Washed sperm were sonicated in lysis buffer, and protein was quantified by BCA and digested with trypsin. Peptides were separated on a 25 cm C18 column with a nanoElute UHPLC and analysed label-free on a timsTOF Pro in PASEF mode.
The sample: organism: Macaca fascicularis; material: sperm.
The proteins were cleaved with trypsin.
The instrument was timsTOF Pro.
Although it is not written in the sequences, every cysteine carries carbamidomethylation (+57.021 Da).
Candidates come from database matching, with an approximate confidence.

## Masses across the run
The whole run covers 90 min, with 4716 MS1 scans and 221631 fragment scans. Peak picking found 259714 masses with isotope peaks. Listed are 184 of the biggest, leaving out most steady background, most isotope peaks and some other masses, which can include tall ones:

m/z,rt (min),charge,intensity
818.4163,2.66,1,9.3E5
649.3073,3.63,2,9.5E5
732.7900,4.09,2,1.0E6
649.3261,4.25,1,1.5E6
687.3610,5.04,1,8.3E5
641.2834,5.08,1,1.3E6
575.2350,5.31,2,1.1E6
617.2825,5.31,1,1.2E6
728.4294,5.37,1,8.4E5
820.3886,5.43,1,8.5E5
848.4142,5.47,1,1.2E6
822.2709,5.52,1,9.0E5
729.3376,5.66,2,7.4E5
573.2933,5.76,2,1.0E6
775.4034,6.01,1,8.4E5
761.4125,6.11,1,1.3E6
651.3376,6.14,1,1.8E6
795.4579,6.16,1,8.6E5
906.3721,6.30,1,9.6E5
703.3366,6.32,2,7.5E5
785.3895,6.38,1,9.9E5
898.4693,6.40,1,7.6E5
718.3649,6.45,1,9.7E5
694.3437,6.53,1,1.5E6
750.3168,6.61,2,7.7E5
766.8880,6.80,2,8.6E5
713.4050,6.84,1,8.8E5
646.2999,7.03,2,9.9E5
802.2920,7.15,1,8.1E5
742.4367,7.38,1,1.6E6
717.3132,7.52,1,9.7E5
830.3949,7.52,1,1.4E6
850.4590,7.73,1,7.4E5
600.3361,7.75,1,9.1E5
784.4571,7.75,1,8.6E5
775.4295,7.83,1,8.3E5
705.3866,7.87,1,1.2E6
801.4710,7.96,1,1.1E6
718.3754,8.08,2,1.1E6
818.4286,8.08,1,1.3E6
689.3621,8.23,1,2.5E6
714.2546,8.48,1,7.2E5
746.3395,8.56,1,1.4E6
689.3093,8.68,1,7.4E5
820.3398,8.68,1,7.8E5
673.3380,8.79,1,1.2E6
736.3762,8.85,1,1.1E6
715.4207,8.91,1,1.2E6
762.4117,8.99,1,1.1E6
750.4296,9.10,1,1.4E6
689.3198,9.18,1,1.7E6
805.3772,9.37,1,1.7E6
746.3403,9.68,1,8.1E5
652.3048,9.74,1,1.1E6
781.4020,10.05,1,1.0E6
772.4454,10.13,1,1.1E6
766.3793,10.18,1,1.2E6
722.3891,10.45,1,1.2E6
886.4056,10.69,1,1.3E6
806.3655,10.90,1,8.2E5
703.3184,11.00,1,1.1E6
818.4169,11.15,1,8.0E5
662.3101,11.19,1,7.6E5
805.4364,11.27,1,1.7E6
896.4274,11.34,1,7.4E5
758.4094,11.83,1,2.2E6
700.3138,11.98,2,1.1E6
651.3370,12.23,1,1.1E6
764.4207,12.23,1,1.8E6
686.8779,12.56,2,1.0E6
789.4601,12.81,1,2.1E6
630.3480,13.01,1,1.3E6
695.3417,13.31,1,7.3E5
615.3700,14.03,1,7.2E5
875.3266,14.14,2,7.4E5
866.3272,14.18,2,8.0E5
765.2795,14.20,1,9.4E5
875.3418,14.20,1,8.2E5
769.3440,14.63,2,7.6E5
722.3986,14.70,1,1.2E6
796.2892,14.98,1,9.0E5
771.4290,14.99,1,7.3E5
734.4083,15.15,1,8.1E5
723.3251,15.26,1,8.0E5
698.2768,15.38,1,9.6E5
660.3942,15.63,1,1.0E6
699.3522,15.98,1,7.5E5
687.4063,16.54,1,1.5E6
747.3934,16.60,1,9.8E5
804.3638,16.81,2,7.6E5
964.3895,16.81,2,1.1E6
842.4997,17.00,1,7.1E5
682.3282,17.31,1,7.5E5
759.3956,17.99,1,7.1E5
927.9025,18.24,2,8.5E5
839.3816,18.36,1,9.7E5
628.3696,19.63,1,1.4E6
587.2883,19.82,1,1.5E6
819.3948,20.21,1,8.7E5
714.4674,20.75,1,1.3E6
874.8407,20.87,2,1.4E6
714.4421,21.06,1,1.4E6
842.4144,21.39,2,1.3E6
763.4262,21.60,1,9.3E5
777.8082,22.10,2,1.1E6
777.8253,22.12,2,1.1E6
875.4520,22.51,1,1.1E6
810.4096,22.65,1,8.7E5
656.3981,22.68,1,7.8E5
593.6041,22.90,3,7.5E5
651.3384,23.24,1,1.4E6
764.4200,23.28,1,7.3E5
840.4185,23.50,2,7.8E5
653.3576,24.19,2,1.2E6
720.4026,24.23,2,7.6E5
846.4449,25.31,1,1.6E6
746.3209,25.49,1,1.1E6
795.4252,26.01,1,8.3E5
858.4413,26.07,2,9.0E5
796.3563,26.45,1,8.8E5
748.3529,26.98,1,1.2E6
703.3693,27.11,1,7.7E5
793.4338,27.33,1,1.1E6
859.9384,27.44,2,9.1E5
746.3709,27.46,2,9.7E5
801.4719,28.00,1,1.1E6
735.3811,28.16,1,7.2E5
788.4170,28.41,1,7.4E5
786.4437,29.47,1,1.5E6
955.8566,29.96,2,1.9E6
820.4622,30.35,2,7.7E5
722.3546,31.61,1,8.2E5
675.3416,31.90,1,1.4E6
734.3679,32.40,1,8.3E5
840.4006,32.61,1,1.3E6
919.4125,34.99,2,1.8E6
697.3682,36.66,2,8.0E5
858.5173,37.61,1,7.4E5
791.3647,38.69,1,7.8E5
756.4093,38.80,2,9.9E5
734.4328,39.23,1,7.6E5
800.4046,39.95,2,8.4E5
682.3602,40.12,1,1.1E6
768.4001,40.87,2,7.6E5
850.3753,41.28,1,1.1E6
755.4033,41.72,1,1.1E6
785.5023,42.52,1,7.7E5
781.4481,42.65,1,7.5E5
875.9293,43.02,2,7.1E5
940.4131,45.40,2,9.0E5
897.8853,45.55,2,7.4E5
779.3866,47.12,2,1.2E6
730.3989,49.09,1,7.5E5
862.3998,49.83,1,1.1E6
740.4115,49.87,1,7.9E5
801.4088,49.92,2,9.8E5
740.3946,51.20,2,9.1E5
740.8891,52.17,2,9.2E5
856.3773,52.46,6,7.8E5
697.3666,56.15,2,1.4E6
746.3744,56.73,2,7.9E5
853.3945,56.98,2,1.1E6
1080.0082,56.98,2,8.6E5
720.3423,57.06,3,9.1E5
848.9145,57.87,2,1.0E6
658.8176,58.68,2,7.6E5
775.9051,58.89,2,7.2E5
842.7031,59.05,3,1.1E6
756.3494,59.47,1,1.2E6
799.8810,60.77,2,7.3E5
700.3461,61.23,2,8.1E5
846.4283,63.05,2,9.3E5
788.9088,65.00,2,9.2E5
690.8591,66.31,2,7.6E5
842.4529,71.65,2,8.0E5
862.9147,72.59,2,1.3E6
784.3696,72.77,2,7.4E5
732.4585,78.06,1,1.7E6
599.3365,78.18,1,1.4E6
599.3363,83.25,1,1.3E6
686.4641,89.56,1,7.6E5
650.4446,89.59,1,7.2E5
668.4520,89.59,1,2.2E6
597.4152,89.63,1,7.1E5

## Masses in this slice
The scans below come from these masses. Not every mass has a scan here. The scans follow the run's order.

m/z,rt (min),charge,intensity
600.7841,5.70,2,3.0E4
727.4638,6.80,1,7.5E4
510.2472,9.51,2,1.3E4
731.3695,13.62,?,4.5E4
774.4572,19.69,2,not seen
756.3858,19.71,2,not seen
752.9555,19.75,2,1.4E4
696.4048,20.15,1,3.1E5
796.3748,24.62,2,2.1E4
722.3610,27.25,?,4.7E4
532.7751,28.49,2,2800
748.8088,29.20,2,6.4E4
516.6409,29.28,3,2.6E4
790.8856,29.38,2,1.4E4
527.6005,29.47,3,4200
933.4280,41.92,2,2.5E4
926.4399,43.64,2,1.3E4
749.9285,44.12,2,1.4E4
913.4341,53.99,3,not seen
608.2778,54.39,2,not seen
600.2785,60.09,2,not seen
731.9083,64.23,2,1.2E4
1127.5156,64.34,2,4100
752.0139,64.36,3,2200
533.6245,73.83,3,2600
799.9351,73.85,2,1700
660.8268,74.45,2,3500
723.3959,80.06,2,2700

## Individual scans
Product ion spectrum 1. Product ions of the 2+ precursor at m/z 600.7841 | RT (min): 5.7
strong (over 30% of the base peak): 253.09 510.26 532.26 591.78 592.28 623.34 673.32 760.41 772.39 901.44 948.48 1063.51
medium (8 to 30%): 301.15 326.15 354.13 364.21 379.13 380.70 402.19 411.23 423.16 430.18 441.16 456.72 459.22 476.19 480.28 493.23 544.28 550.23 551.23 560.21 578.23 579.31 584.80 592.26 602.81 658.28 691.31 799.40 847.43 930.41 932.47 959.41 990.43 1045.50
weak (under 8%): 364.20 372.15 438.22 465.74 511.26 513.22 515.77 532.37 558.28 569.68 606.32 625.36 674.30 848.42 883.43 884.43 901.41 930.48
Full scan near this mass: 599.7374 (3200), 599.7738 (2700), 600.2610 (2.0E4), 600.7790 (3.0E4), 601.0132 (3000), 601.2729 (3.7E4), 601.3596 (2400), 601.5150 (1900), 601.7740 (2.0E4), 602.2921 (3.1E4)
Proposed sequence: HDTSHIFTSR
Confidence: confident
Alternatives: none
Assignments:
253.09	b2
326.15	a3
354.13	b3
423.16	b4-H2O
441.16	b4
465.74	y8-H2O²⁺
493.23	y4-NH3
510.26	y4
532.26	y9²⁺
550.23	a5
560.21	b5-H2O
578.23	b5
591.78	p-H2O²⁺
592.28	p-NH3²⁺
606.32	y5-NH3
623.34	y5
691.31	b6
760.41	y6
847.43	y7
930.48	y8-H2O
948.48	y8
1045.50	y9-H2O
1063.51	y9

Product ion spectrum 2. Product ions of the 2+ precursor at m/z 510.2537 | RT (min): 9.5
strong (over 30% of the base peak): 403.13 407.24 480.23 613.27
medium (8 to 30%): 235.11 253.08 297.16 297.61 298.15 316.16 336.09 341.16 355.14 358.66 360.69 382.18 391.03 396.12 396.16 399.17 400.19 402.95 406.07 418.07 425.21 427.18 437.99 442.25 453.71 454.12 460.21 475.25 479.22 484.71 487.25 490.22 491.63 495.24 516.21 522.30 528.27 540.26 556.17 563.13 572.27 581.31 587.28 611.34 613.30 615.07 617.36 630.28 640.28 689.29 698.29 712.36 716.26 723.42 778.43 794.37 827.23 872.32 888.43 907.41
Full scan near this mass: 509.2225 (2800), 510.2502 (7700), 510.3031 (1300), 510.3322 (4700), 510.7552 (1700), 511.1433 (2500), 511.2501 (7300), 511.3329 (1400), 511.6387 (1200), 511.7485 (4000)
Proposed sequence: LGVHPLSCH
Confidence: fairly confident
Alternatives: none
Assignments:
403.13	y3
407.24	b4
425.21	y7²⁺
453.71	y8²⁺
516.21	y4
613.27	y5
617.36	b6
888.43	y8-H2O

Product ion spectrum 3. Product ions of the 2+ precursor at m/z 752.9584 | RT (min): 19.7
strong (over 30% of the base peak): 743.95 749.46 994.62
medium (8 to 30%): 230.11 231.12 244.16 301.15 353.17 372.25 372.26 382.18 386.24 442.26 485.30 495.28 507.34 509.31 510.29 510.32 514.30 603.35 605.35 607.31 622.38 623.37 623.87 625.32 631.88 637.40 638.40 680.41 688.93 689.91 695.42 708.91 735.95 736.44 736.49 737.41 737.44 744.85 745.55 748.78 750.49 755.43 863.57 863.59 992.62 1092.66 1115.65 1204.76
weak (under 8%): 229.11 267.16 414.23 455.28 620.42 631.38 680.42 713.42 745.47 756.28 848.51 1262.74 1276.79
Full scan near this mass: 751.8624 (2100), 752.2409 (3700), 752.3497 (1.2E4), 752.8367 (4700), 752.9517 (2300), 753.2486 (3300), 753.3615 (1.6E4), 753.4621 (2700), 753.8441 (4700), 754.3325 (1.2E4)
Proposed sequence: QTALVELLKHKPK
Confidence: confident
Alternatives: none
Assignments:
230.11	b2
244.16	y2
301.15	b3
372.26	y3
414.23	b4
495.28	b5-H2O
507.34	int(LKHK)
509.31	y4
622.38	b11-H2O²⁺
625.32	b6-NH3
631.38	b11²⁺
631.88	b11²⁺ 13C
637.40	y5
638.40	y11²⁺
680.42	y12-NH3²⁺
688.93	y12²⁺
737.41	b7-H2O
743.95	p-H2O²⁺
750.49	y6
755.43	b7
863.59	y7
992.62	y8
1115.65	b10-H2O
1204.76	y10

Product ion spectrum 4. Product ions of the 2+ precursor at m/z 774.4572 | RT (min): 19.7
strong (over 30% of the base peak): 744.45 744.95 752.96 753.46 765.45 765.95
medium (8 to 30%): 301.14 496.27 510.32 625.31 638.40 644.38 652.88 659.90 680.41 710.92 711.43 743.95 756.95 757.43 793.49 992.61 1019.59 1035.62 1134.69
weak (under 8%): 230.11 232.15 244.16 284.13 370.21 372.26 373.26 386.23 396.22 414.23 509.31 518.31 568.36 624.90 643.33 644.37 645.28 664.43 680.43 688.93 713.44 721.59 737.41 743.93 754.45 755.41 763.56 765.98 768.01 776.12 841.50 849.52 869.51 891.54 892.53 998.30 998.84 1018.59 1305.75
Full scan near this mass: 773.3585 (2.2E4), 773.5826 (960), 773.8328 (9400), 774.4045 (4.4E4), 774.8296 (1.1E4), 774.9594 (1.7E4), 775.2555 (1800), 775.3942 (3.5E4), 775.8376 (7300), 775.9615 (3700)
Against scan 3, the neutral mass is about 43.00 Da heavier. Recurring here: scan 3's b2, b3, b4, y2, y3 and y4. Shifted by that mass, divided by the ion's charge: that scan's b11²⁺ to 652.88, y5 to 680.41, y6 to 793.49, y8 to 1035.62, y11²⁺ to 659.90.
Proposed sequence: QTALVELLK[+43.0058]HKPK
Confidence: fairly confident
Alternatives: none
Assignments:
230.11	b2
244.16	y2
284.13	b3-NH3
301.14	b3
372.26	y3
386.23	a4
396.22	b4-H2O
414.23	b4
496.27	b5-NH3
509.31	y4
518.31	y8²⁺
625.31	b6-NH3
644.37	b11-NH3²⁺
652.88	b11²⁺
659.90	y11²⁺
680.41	y5
737.41	b7-H2O
755.41	b7
765.45	p-H2O²⁺
765.95	p-NH3²⁺
793.49	y6
1018.59	y8-NH3
1035.62	y8
1134.69	y9

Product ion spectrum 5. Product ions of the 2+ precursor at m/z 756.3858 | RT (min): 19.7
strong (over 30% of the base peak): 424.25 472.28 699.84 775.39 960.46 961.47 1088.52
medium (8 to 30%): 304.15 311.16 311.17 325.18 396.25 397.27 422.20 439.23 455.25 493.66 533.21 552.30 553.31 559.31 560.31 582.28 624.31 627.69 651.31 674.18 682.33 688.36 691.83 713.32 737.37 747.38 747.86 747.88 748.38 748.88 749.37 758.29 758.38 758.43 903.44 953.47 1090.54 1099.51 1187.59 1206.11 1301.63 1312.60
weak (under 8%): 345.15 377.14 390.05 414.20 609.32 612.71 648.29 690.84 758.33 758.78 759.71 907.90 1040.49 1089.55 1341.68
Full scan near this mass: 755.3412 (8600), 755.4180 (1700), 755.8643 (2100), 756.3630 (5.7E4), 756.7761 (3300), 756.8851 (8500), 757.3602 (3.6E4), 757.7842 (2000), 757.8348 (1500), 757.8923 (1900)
Proposed sequence: LPNVQGQSESPSIR
Confidence: confident
Alternatives: none
Assignments:
325.18	b3
396.25	a4
424.25	b4
439.23	int(PNVQ)
455.25	y4-NH3
472.28	y4
552.30	b5
559.31	y5
609.32	b6
651.31	y12²⁺
688.36	y6
690.84	y13-H2O²⁺
699.84	y13²⁺
737.37	b7
747.38	p-H2O²⁺
747.88	p-NH3²⁺
748.38	p-NH3²⁺ 13C
748.88	p-NH3²⁺ 13C2
775.39	y7
903.44	y8
953.47	b9
960.46	y9
1040.49	b10
1088.52	y10
1187.59	y11
1301.63	y12

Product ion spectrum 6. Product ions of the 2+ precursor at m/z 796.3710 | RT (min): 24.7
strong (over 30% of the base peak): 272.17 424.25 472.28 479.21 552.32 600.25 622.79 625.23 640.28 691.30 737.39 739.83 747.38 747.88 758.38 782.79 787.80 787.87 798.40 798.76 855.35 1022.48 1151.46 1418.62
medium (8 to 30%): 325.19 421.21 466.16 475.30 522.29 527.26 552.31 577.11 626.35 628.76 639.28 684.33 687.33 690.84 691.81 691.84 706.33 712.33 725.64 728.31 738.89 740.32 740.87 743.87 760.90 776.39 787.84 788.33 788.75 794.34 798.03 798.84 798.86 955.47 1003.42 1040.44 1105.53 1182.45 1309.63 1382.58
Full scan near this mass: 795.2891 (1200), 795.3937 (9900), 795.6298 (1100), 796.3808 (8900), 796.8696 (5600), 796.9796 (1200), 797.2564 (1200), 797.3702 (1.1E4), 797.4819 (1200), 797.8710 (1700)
Against scan 5, this peptide measures about 79.97 Da heavier. Shared peaks include scan 5's b3, b7 and y4. Shifted by that mass, divided by the ion's charge: scan 5's y5 to 639.28, y7 to 855.35, y9 to 1040.44, y12²⁺ to 691.30, y13²⁺ to 739.83.
Proposed sequence: LPNVQGQSES[+79.9663]PSIR
Confidence: confident
Alternatives: none
Assignments:
325.19	b3
472.28	y4
552.32	b5
639.28	y5
690.84	y13-H3PO4²⁺
691.30	y12²⁺
737.39	b7
739.83	y13²⁺
747.38	p-H3PO4²⁺
787.87	p-NH3²⁺
855.35	y7
1022.48	b10-H3PO4
1040.44	y9
1151.46	y10-NH3

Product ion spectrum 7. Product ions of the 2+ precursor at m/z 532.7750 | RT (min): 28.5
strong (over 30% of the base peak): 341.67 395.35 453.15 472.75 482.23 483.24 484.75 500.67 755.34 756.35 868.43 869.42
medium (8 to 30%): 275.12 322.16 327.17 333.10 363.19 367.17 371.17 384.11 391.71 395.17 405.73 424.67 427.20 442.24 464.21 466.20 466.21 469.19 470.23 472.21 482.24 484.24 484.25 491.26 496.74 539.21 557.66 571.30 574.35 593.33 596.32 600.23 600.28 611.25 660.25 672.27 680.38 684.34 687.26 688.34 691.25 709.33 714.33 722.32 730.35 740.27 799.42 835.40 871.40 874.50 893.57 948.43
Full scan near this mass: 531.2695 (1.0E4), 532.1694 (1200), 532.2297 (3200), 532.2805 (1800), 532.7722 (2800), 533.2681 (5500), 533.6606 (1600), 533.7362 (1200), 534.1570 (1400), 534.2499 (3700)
Proposed sequence: VPICLPTQH
Confidence: fairly confident
Alternatives: none
Assignments:
367.17	y3-H2O
482.23	y4
483.24	y8²⁺
680.38	b6
755.34	y6
868.43	y7

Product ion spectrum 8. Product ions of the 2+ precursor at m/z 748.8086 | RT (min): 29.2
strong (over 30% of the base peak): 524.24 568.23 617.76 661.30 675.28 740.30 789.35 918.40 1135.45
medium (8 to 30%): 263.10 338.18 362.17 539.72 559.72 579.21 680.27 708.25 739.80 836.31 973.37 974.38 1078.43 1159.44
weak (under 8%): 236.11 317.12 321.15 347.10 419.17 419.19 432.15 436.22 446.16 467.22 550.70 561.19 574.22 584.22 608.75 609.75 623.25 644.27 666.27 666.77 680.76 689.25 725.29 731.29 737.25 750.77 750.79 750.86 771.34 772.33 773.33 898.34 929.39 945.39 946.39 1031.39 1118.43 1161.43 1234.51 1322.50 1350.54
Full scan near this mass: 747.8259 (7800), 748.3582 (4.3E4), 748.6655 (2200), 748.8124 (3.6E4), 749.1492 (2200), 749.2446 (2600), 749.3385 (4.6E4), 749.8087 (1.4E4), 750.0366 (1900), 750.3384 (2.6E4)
Proposed sequence: FDVGCEQHGEYR
Confidence: confident
Alternatives: none
Assignments:
263.10	b2
317.12	int(VGC)
321.15	y2-NH3
338.18	y2
347.10	int(GCE)
362.17	b3
419.19	b4
432.15	int(DVGC)
446.16	int(VGCE)
467.22	y3
524.24	y4
539.72	y8²⁺
559.72	y9-NH3²⁺
568.23	y9²⁺
579.21	b5
608.75	y10-H2O²⁺
617.76	y10²⁺
644.27	y5-NH3
661.30	y5
666.27	y11-H2O²⁺
666.77	y11-NH3²⁺
675.28	y11²⁺
708.25	b6
739.80	p-H2O²⁺
740.30	p-NH3²⁺
771.34	y6-H2O
772.33	y6-NH3
789.35	y6
836.31	b7
918.40	y7
973.37	b8
1078.43	y8
1118.43	y9-NH3
1135.45	y9
1159.44	b10
1234.51	y10
1322.50	b11

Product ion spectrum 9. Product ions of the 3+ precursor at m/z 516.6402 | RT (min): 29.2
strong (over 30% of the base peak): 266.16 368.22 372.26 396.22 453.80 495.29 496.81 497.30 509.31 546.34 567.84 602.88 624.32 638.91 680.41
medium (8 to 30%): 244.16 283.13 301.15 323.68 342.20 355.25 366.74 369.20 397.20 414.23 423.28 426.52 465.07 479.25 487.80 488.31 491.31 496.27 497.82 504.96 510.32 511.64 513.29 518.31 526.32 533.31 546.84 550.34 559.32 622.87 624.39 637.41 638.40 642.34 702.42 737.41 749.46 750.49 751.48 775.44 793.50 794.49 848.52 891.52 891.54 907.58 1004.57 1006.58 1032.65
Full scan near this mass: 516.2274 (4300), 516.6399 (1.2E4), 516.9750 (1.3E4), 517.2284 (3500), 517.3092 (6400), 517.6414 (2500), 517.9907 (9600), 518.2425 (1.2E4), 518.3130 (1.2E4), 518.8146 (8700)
The same neutral mass as scan 4, at another charge, but 9 min later. Shared peaks include that scan's b3, b4, y2, y3, y5, y6 and y8²⁺.
Proposed sequence: QTALVELLK[+43.0058]HKPK
Confidence: fairly confident
Alternatives: none
Assignments:
244.16	y2
283.13	b3-H2O
301.15	b3
342.20	int(LVE)
372.26	y3
396.22	b4-H2O
397.20	b4-NH3
414.23	b4
453.80	y7²⁺
491.31	y4-H2O
495.29	b5-H2O
496.27	b5-NH3
509.31	y8-H2O²⁺
513.29	b5
518.31	y8²⁺
550.34	int(LK[+43.0058]HK)
559.32	y9-NH3²⁺
567.84	y9²⁺
624.32	b6-H2O
624.39	y10²⁺
642.34	b6
680.41	y5
737.41	b7-H2O
793.50	y6

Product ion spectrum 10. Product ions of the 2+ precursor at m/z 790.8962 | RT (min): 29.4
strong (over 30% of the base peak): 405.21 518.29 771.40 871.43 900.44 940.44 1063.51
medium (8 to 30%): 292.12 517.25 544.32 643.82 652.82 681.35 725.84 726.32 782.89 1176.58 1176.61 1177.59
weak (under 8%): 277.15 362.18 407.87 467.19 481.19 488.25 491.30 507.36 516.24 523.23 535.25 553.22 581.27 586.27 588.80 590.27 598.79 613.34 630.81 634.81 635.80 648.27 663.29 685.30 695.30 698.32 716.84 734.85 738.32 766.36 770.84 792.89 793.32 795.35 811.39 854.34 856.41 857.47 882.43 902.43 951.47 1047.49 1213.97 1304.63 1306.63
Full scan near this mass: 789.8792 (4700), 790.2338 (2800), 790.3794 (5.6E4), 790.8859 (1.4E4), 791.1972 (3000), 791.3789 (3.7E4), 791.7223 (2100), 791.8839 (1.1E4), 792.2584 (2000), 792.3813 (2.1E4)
Proposed sequence: IYQIYEGTS[-18.0106]QIQR
Confidence: leaning
Alternatives: IYQIYEGT[-18.0106]SQIQR [doubtful]
Assignments for the first candidate:
277.15	b2
292.12	int(YQ)
405.21	b3
518.29	b4
544.32	y4
588.80	y10²⁺
613.34	y5
643.82	y11-H2O²⁺
652.82	y11²⁺
681.35	b5
725.84	y12-NH3²⁺
771.40	y7
882.43	y8-H2O
900.44	y8
1063.51	y9
1176.58	y10
1177.59	y10 13C
1304.63	y11

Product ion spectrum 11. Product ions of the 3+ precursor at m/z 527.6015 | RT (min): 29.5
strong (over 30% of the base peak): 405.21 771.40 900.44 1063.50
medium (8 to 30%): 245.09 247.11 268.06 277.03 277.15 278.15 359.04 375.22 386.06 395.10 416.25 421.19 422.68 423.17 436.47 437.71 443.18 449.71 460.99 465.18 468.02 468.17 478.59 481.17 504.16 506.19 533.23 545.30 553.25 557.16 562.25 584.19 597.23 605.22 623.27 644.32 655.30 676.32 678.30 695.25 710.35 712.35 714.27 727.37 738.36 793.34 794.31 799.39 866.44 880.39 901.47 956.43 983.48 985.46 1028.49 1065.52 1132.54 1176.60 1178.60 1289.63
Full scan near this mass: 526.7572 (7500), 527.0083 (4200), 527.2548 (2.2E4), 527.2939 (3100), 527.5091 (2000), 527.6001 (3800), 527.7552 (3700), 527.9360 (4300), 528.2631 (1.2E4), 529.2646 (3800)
Proposed sequence: IYQIYEGT[-18.0106]SQIQR
Confidence: tentative
Alternatives: IYQIYEGTS[-18.0106]QIQR [doubtful]
Assignments for the first candidate:
277.15	b2
405.21	b3
416.25	y3
644.32	y11-NH3²⁺
771.40	y7
900.44	y8
1063.50	y9
1176.60	y10

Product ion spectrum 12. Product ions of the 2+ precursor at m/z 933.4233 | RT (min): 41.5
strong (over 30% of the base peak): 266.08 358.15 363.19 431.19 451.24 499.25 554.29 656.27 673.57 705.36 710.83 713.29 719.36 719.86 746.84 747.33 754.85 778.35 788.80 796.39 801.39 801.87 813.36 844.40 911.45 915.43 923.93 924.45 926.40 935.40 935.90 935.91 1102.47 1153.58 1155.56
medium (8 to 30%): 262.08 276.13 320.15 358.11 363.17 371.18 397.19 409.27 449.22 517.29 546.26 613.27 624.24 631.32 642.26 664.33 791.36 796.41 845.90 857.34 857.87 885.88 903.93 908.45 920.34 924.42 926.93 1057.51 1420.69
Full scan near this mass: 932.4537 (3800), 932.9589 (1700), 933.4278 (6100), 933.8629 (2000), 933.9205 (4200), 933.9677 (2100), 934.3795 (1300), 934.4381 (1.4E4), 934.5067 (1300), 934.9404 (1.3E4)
Proposed sequence: EEVPNKDELVGNLYSC
Confidence: leaning
Alternatives: none
Assignments:
266.08	y2
656.27	y5
713.29	y6
719.36	b13²⁺
719.86	b13²⁺ 13C
754.85	y13²⁺
844.40	b15²⁺
924.42	p-H2O²⁺
1153.58	b10
1420.69	b13-NH3

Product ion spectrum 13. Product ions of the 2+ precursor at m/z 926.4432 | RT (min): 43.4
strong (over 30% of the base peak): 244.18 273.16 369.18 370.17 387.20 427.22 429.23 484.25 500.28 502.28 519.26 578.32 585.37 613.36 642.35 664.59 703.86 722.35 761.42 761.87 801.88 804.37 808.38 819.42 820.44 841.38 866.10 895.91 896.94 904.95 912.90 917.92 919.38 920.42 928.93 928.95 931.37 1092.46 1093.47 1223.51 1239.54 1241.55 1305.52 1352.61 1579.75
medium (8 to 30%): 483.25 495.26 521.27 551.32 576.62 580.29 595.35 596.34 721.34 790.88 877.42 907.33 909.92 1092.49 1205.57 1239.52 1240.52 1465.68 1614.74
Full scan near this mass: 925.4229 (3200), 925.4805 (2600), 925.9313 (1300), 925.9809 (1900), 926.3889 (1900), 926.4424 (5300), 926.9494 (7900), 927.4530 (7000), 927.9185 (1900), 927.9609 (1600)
Proposed sequence: TK[+43.0058]NLLFNDNTECLAR
Confidence: tentative
Alternatives: [+43.0058]-TKNLLFNDNTECLAR [doubtful]
Assignments for the first candidate:
273.16	b2
369.18	b3-H2O
370.17	b3-NH3
387.20	b3
429.23	b7-NH3²⁺
483.25	b4-NH3
495.26	b8²⁺
500.28	b4
519.26	y4
585.37	a5
595.35	b5-H2O
596.34	b5-NH3
613.36	b5
917.92	p-NH3²⁺
1092.49	y9
1239.54	y10
1352.61	y11
1465.68	y12
1579.75	y13

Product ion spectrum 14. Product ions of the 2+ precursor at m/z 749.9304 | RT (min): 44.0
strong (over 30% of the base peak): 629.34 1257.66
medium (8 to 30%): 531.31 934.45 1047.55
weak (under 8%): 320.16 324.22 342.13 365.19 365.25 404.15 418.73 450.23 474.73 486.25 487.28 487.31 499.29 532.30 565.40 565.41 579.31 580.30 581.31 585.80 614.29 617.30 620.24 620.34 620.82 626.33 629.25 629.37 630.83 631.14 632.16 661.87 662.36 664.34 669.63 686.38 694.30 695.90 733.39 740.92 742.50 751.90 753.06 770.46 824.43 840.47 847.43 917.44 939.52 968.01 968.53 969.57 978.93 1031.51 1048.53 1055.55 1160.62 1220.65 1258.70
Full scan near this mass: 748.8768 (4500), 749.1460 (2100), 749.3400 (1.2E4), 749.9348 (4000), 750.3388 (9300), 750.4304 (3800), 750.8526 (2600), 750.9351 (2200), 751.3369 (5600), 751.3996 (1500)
Proposed sequence: KIPIISNAMLVGDK
Confidence: confident
Alternatives: none
Assignments:
531.31	y5
565.41	b5
620.34	y12-H2O²⁺
620.82	y12-NH3²⁺
629.34	y12²⁺
662.36	y6
733.39	y7
740.92	p-H2O²⁺
847.43	y8
917.44	y9-NH3
934.45	y9
1047.55	y10
1160.62	y11
1257.66	y12

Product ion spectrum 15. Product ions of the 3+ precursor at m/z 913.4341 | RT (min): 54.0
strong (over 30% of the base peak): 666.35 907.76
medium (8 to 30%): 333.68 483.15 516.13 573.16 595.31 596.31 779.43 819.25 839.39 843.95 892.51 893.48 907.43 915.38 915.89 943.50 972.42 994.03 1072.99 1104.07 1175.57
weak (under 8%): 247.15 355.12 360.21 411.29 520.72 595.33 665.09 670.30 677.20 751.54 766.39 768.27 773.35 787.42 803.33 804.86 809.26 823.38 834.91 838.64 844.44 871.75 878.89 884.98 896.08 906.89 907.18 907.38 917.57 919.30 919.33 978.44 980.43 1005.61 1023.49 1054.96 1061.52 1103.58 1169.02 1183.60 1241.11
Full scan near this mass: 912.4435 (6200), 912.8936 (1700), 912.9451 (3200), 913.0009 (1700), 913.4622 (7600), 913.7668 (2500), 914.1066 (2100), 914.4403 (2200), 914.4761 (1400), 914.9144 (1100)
Proposed sequence: QEDCGYTVVNSHQSQLLIAGYLSR
Confidence: fairly confident
Alternatives: none
Assignments:
333.68	y6²⁺
355.12	b3-H2O
411.29	int(LLIA)
516.13	b4-NH3
573.16	b5-NH3
595.33	y5
666.35	y6
779.43	y7
803.33	b14²⁺
843.95	y15²⁺
884.98	y16-NH3²⁺
892.51	y8
893.48	y16²⁺
907.43	p-H2O³⁺
907.76	p-NH3³⁺
915.38	b16-NH3²⁺
915.89	b16-NH3²⁺ 13C
980.43	b17²⁺
1005.61	y9
1103.58	y20²⁺
1183.60	y21²⁺
1241.11	y22²⁺

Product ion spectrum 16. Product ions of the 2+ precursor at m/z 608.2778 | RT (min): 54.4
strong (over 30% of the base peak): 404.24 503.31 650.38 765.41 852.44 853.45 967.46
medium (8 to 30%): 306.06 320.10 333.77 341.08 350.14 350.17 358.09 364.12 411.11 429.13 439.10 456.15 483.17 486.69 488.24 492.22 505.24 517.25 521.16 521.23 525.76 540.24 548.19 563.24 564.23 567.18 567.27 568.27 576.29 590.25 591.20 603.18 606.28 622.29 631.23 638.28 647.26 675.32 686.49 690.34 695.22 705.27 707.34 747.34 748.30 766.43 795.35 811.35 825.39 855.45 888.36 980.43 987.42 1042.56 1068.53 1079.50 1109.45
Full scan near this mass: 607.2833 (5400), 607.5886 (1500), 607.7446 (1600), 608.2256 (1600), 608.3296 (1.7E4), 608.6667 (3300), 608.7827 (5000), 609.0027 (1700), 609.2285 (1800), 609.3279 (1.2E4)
Proposed sequence: M[+15.9949]TDSDFVSAVK
Confidence: confident
Alternatives: none
Assignments:
364.12	b3
404.24	y4
503.31	y5
525.76	y10-H2O²⁺
650.38	y6
695.22	b6-H2O
748.30	b7-CH4SO
765.41	y7
852.44	y8
967.46	y9

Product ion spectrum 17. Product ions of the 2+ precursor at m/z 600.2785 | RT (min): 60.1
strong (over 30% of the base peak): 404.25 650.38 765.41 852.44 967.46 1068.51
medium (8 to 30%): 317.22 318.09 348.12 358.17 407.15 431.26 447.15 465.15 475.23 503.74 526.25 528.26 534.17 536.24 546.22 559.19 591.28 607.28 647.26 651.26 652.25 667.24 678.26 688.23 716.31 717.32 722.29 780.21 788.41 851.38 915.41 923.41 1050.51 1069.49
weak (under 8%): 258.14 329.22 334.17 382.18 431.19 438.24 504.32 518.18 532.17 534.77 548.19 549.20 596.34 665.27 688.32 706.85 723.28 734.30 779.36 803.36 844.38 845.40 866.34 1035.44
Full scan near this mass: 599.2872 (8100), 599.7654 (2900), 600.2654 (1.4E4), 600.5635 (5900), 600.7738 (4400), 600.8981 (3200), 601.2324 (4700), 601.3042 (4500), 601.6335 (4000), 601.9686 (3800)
Compared with scan 16, the neutral mass is about 16.00 Da lighter. Shared peaks include scan 16's y4, y6, y7, y8 and y9. Moved by the same mass: scan 16's b3 to 348.12.
Proposed sequence: MTDSDFVSAVK
Confidence: confident
Alternatives: none
Assignments:
317.22	y3
334.17	int(FVS)
348.12	b3
404.25	y4
475.23	y9-H2O²⁺
526.25	y10-NH3²⁺
532.17	b5-H2O
591.28	p-H2O²⁺
650.38	y6
765.41	y7
852.44	y8
967.46	y9
1035.44	b10-H2O
1050.51	y10-H2O
1068.51	y10

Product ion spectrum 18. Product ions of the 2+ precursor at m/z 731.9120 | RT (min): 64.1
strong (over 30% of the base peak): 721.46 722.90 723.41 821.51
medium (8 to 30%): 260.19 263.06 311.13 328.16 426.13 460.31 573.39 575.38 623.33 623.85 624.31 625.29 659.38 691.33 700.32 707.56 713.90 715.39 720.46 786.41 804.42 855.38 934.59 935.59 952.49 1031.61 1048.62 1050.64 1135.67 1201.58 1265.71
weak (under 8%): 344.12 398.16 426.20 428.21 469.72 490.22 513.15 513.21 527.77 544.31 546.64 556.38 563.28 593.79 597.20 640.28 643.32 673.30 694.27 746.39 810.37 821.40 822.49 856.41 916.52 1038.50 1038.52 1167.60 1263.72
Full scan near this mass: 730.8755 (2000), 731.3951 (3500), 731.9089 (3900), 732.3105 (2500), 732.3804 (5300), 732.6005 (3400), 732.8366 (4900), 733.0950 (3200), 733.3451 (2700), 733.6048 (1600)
Proposed sequence: QAQSNLTFLSILK
Confidence: confident
Alternatives: none
Assignments:
260.19	y2
311.13	b3-NH3
328.16	b3
398.16	b4-NH3
460.31	y4
573.39	y5
623.85	y11-NH3²⁺
624.31	b6-H2O
625.29	b6-NH3
659.38	y12-NH3²⁺
720.46	y6
722.90	p-H2O²⁺
723.41	p-NH3²⁺
821.51	y7
934.59	y8
935.59	y8 13C
1031.61	y9-NH3
1048.62	y9
1135.67	y10
1263.72	y11
Looks chimeric with: DM[+15.9949]YSFLQDMGLK, 2+, precursor 732.32. Ions: b2 263.06, b3 426.13, y5 563.28, y7 804.42, y9 1038.52, y10 1201.58

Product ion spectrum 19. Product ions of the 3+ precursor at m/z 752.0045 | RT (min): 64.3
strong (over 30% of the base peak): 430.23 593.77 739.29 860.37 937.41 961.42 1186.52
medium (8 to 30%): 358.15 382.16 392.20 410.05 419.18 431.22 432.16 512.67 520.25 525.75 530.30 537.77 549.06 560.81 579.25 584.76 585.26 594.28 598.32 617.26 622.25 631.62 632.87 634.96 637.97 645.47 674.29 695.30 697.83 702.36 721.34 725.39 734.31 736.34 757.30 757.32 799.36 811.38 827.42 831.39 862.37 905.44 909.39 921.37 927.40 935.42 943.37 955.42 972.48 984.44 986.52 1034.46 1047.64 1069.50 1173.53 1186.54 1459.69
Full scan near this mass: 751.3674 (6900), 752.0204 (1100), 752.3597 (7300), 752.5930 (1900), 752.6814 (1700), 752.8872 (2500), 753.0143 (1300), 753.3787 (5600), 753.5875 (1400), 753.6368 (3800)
Proposed sequence: GYIWNYGTLPQTWEDPGEK
Confidence: fairly confident
Alternatives: none
Assignments:
430.23	y4
520.25	b4
584.76	y10-H2O²⁺
585.26	y10-NH3²⁺
593.77	y10²⁺
617.26	b5-NH3
674.29	y6
757.30	int(PQTWED)
860.37	y7
937.41	b8-H2O
955.42	b8
961.42	y8
1186.52	y10

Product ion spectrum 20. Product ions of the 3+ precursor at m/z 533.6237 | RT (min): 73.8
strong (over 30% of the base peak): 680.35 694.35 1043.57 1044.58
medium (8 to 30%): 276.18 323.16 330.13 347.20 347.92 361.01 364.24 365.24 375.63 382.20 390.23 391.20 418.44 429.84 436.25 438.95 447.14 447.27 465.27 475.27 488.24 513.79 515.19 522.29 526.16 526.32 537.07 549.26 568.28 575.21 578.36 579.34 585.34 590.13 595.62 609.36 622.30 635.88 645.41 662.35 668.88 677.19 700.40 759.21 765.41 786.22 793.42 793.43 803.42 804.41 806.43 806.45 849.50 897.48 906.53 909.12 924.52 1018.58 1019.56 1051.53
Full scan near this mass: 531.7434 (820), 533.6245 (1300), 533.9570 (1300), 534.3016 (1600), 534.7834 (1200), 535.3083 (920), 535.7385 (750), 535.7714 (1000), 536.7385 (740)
Proposed sequence: AEELIHLIIGEFSK
Confidence: fairly confident
Alternatives: none
Assignments:
330.13	b3
513.79	y9-NH3²⁺
522.29	y9²⁺
549.26	y5-H2O
662.35	y6-H2O
680.35	y6
793.43	y7
806.45	b7
906.53	y8
1043.57	y9
1044.58	y9 13C

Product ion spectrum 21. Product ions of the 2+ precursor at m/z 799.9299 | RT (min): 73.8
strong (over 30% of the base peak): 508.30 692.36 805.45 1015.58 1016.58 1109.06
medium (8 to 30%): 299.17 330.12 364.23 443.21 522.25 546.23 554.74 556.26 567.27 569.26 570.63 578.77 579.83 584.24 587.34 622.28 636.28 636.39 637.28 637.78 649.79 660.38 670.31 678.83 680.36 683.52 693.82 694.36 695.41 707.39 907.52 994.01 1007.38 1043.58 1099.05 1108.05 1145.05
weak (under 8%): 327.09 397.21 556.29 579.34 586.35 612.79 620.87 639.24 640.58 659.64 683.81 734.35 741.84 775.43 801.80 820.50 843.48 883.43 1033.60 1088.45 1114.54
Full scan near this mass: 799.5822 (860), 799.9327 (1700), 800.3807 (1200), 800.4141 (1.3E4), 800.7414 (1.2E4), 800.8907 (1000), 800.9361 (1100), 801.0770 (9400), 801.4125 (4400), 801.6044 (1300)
The same neutral mass as scan 20, in a different charge state and at about the same time. Recurring here: scan 20's b3, y6 and y9.
Proposed sequence: AEELIHLIIGEFSK
Confidence: fairly confident
Alternatives: none
Assignments:
330.12	b3
443.21	b4
556.29	b5
567.27	y5
680.36	y6
775.43	y7-H2O
1043.58	y9
Looks chimeric with: IANDNSLNHEYLPILGLAEFR, 3+, precursor 800.41. Ions: b3 299.17, y6 692.36, y7 805.45, y9 1015.58

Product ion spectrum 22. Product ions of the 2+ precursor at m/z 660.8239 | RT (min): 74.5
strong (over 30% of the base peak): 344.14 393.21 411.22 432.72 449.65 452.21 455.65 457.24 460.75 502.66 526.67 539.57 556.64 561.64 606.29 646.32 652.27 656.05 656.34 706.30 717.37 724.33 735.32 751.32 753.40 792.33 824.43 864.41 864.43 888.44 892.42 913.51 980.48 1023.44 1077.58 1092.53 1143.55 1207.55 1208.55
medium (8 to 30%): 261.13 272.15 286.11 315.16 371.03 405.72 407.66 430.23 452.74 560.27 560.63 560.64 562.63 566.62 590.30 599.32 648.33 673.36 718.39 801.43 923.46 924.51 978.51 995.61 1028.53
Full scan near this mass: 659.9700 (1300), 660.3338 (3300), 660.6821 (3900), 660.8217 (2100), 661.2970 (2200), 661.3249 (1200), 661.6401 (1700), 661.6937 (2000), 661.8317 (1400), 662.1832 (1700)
Proposed sequence: LDDLFM[+15.9949]IFYK
Confidence: confident
Alternatives: none
Assignments:
344.14	b3
432.72	y6²⁺
457.24	b4
717.37	y5
751.32	b6
864.41	b7
864.43	y6
913.51	y7-CH4SO
1028.53	y8-CH4SO
1092.53	y8
1207.55	y9
1208.55	y9 13C

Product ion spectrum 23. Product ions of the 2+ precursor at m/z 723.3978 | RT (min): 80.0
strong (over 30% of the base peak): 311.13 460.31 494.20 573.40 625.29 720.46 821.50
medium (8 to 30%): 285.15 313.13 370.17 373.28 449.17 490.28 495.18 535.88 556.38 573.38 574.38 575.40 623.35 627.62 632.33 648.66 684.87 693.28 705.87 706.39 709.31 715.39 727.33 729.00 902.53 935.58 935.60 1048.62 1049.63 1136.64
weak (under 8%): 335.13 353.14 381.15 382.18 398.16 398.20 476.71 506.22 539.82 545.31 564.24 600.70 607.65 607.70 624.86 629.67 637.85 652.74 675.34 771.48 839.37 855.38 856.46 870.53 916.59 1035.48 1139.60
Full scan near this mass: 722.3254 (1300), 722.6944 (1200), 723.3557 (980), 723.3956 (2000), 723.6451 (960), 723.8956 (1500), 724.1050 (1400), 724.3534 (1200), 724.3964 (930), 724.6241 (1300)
Compared with scan 18, this peptide measures about 17.03 Da lighter. Recurring here: that scan's y4, y5, y6, y7 and y9. Shifted by that mass: that scan's b3 to 311.13.
Proposed sequence: [-17.0265]-QAQSNLTFLSILK
Confidence: confident
Alternatives: none
Assignments:
311.13	b3
370.17	a4
373.28	y3
398.16	b4
460.31	y4
494.20	b5-H2O
495.18	b5-NH3
573.40	y5
623.35	y11-H2O²⁺
625.29	b6
709.31	b7-NH3
720.46	y6
821.50	y7
855.38	b8-H2O
916.59	y8-H2O
1048.62	y9
1049.63	y9 13C

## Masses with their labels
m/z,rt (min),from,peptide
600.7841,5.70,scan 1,HDTSHIFTSR
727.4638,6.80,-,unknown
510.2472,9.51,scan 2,LGVHPLSCH
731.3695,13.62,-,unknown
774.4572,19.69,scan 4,QTALVELLK[+43.0058]HKPK
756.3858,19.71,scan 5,LPNVQGQSESPSIR
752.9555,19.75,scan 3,QTALVELLKHKPK
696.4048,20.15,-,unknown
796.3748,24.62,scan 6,LPNVQGQSES[+79.9663]PSIR
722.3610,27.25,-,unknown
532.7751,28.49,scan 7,VPICLPTQH
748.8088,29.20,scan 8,FDVGCEQHGEYR
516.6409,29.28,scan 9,QTALVELLK[+43.0058]HKPK
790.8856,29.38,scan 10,IYQIYEGTS[-18.0106]QIQR (site uncertain)
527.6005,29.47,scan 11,IYQIYEGT[-18.0106]SQIQR (site uncertain)
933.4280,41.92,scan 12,EEVPNKDELVGNLYSC (uncertain)
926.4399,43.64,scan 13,TK[+43.0058]NLLFNDNTECLAR (site uncertain)
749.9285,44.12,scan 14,KIPIISNAMLVGDK
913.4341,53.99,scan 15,QEDCGYTVVNSHQSQLLIAGYLSR
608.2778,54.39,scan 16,M[+15.9949]TDSDFVSAVK
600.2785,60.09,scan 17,MTDSDFVSAVK
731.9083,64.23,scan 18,QAQSNLTFLSILK
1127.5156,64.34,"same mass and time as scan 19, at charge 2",GYIWNYGTLPQTWEDPGEK
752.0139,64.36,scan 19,GYIWNYGTLPQTWEDPGEK
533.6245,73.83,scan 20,AEELIHLIIGEFSK
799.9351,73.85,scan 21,AEELIHLIIGEFSK
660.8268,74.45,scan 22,LDDLFM[+15.9949]IFYK
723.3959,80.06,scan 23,[-17.0265]-QAQSNLTFLSILK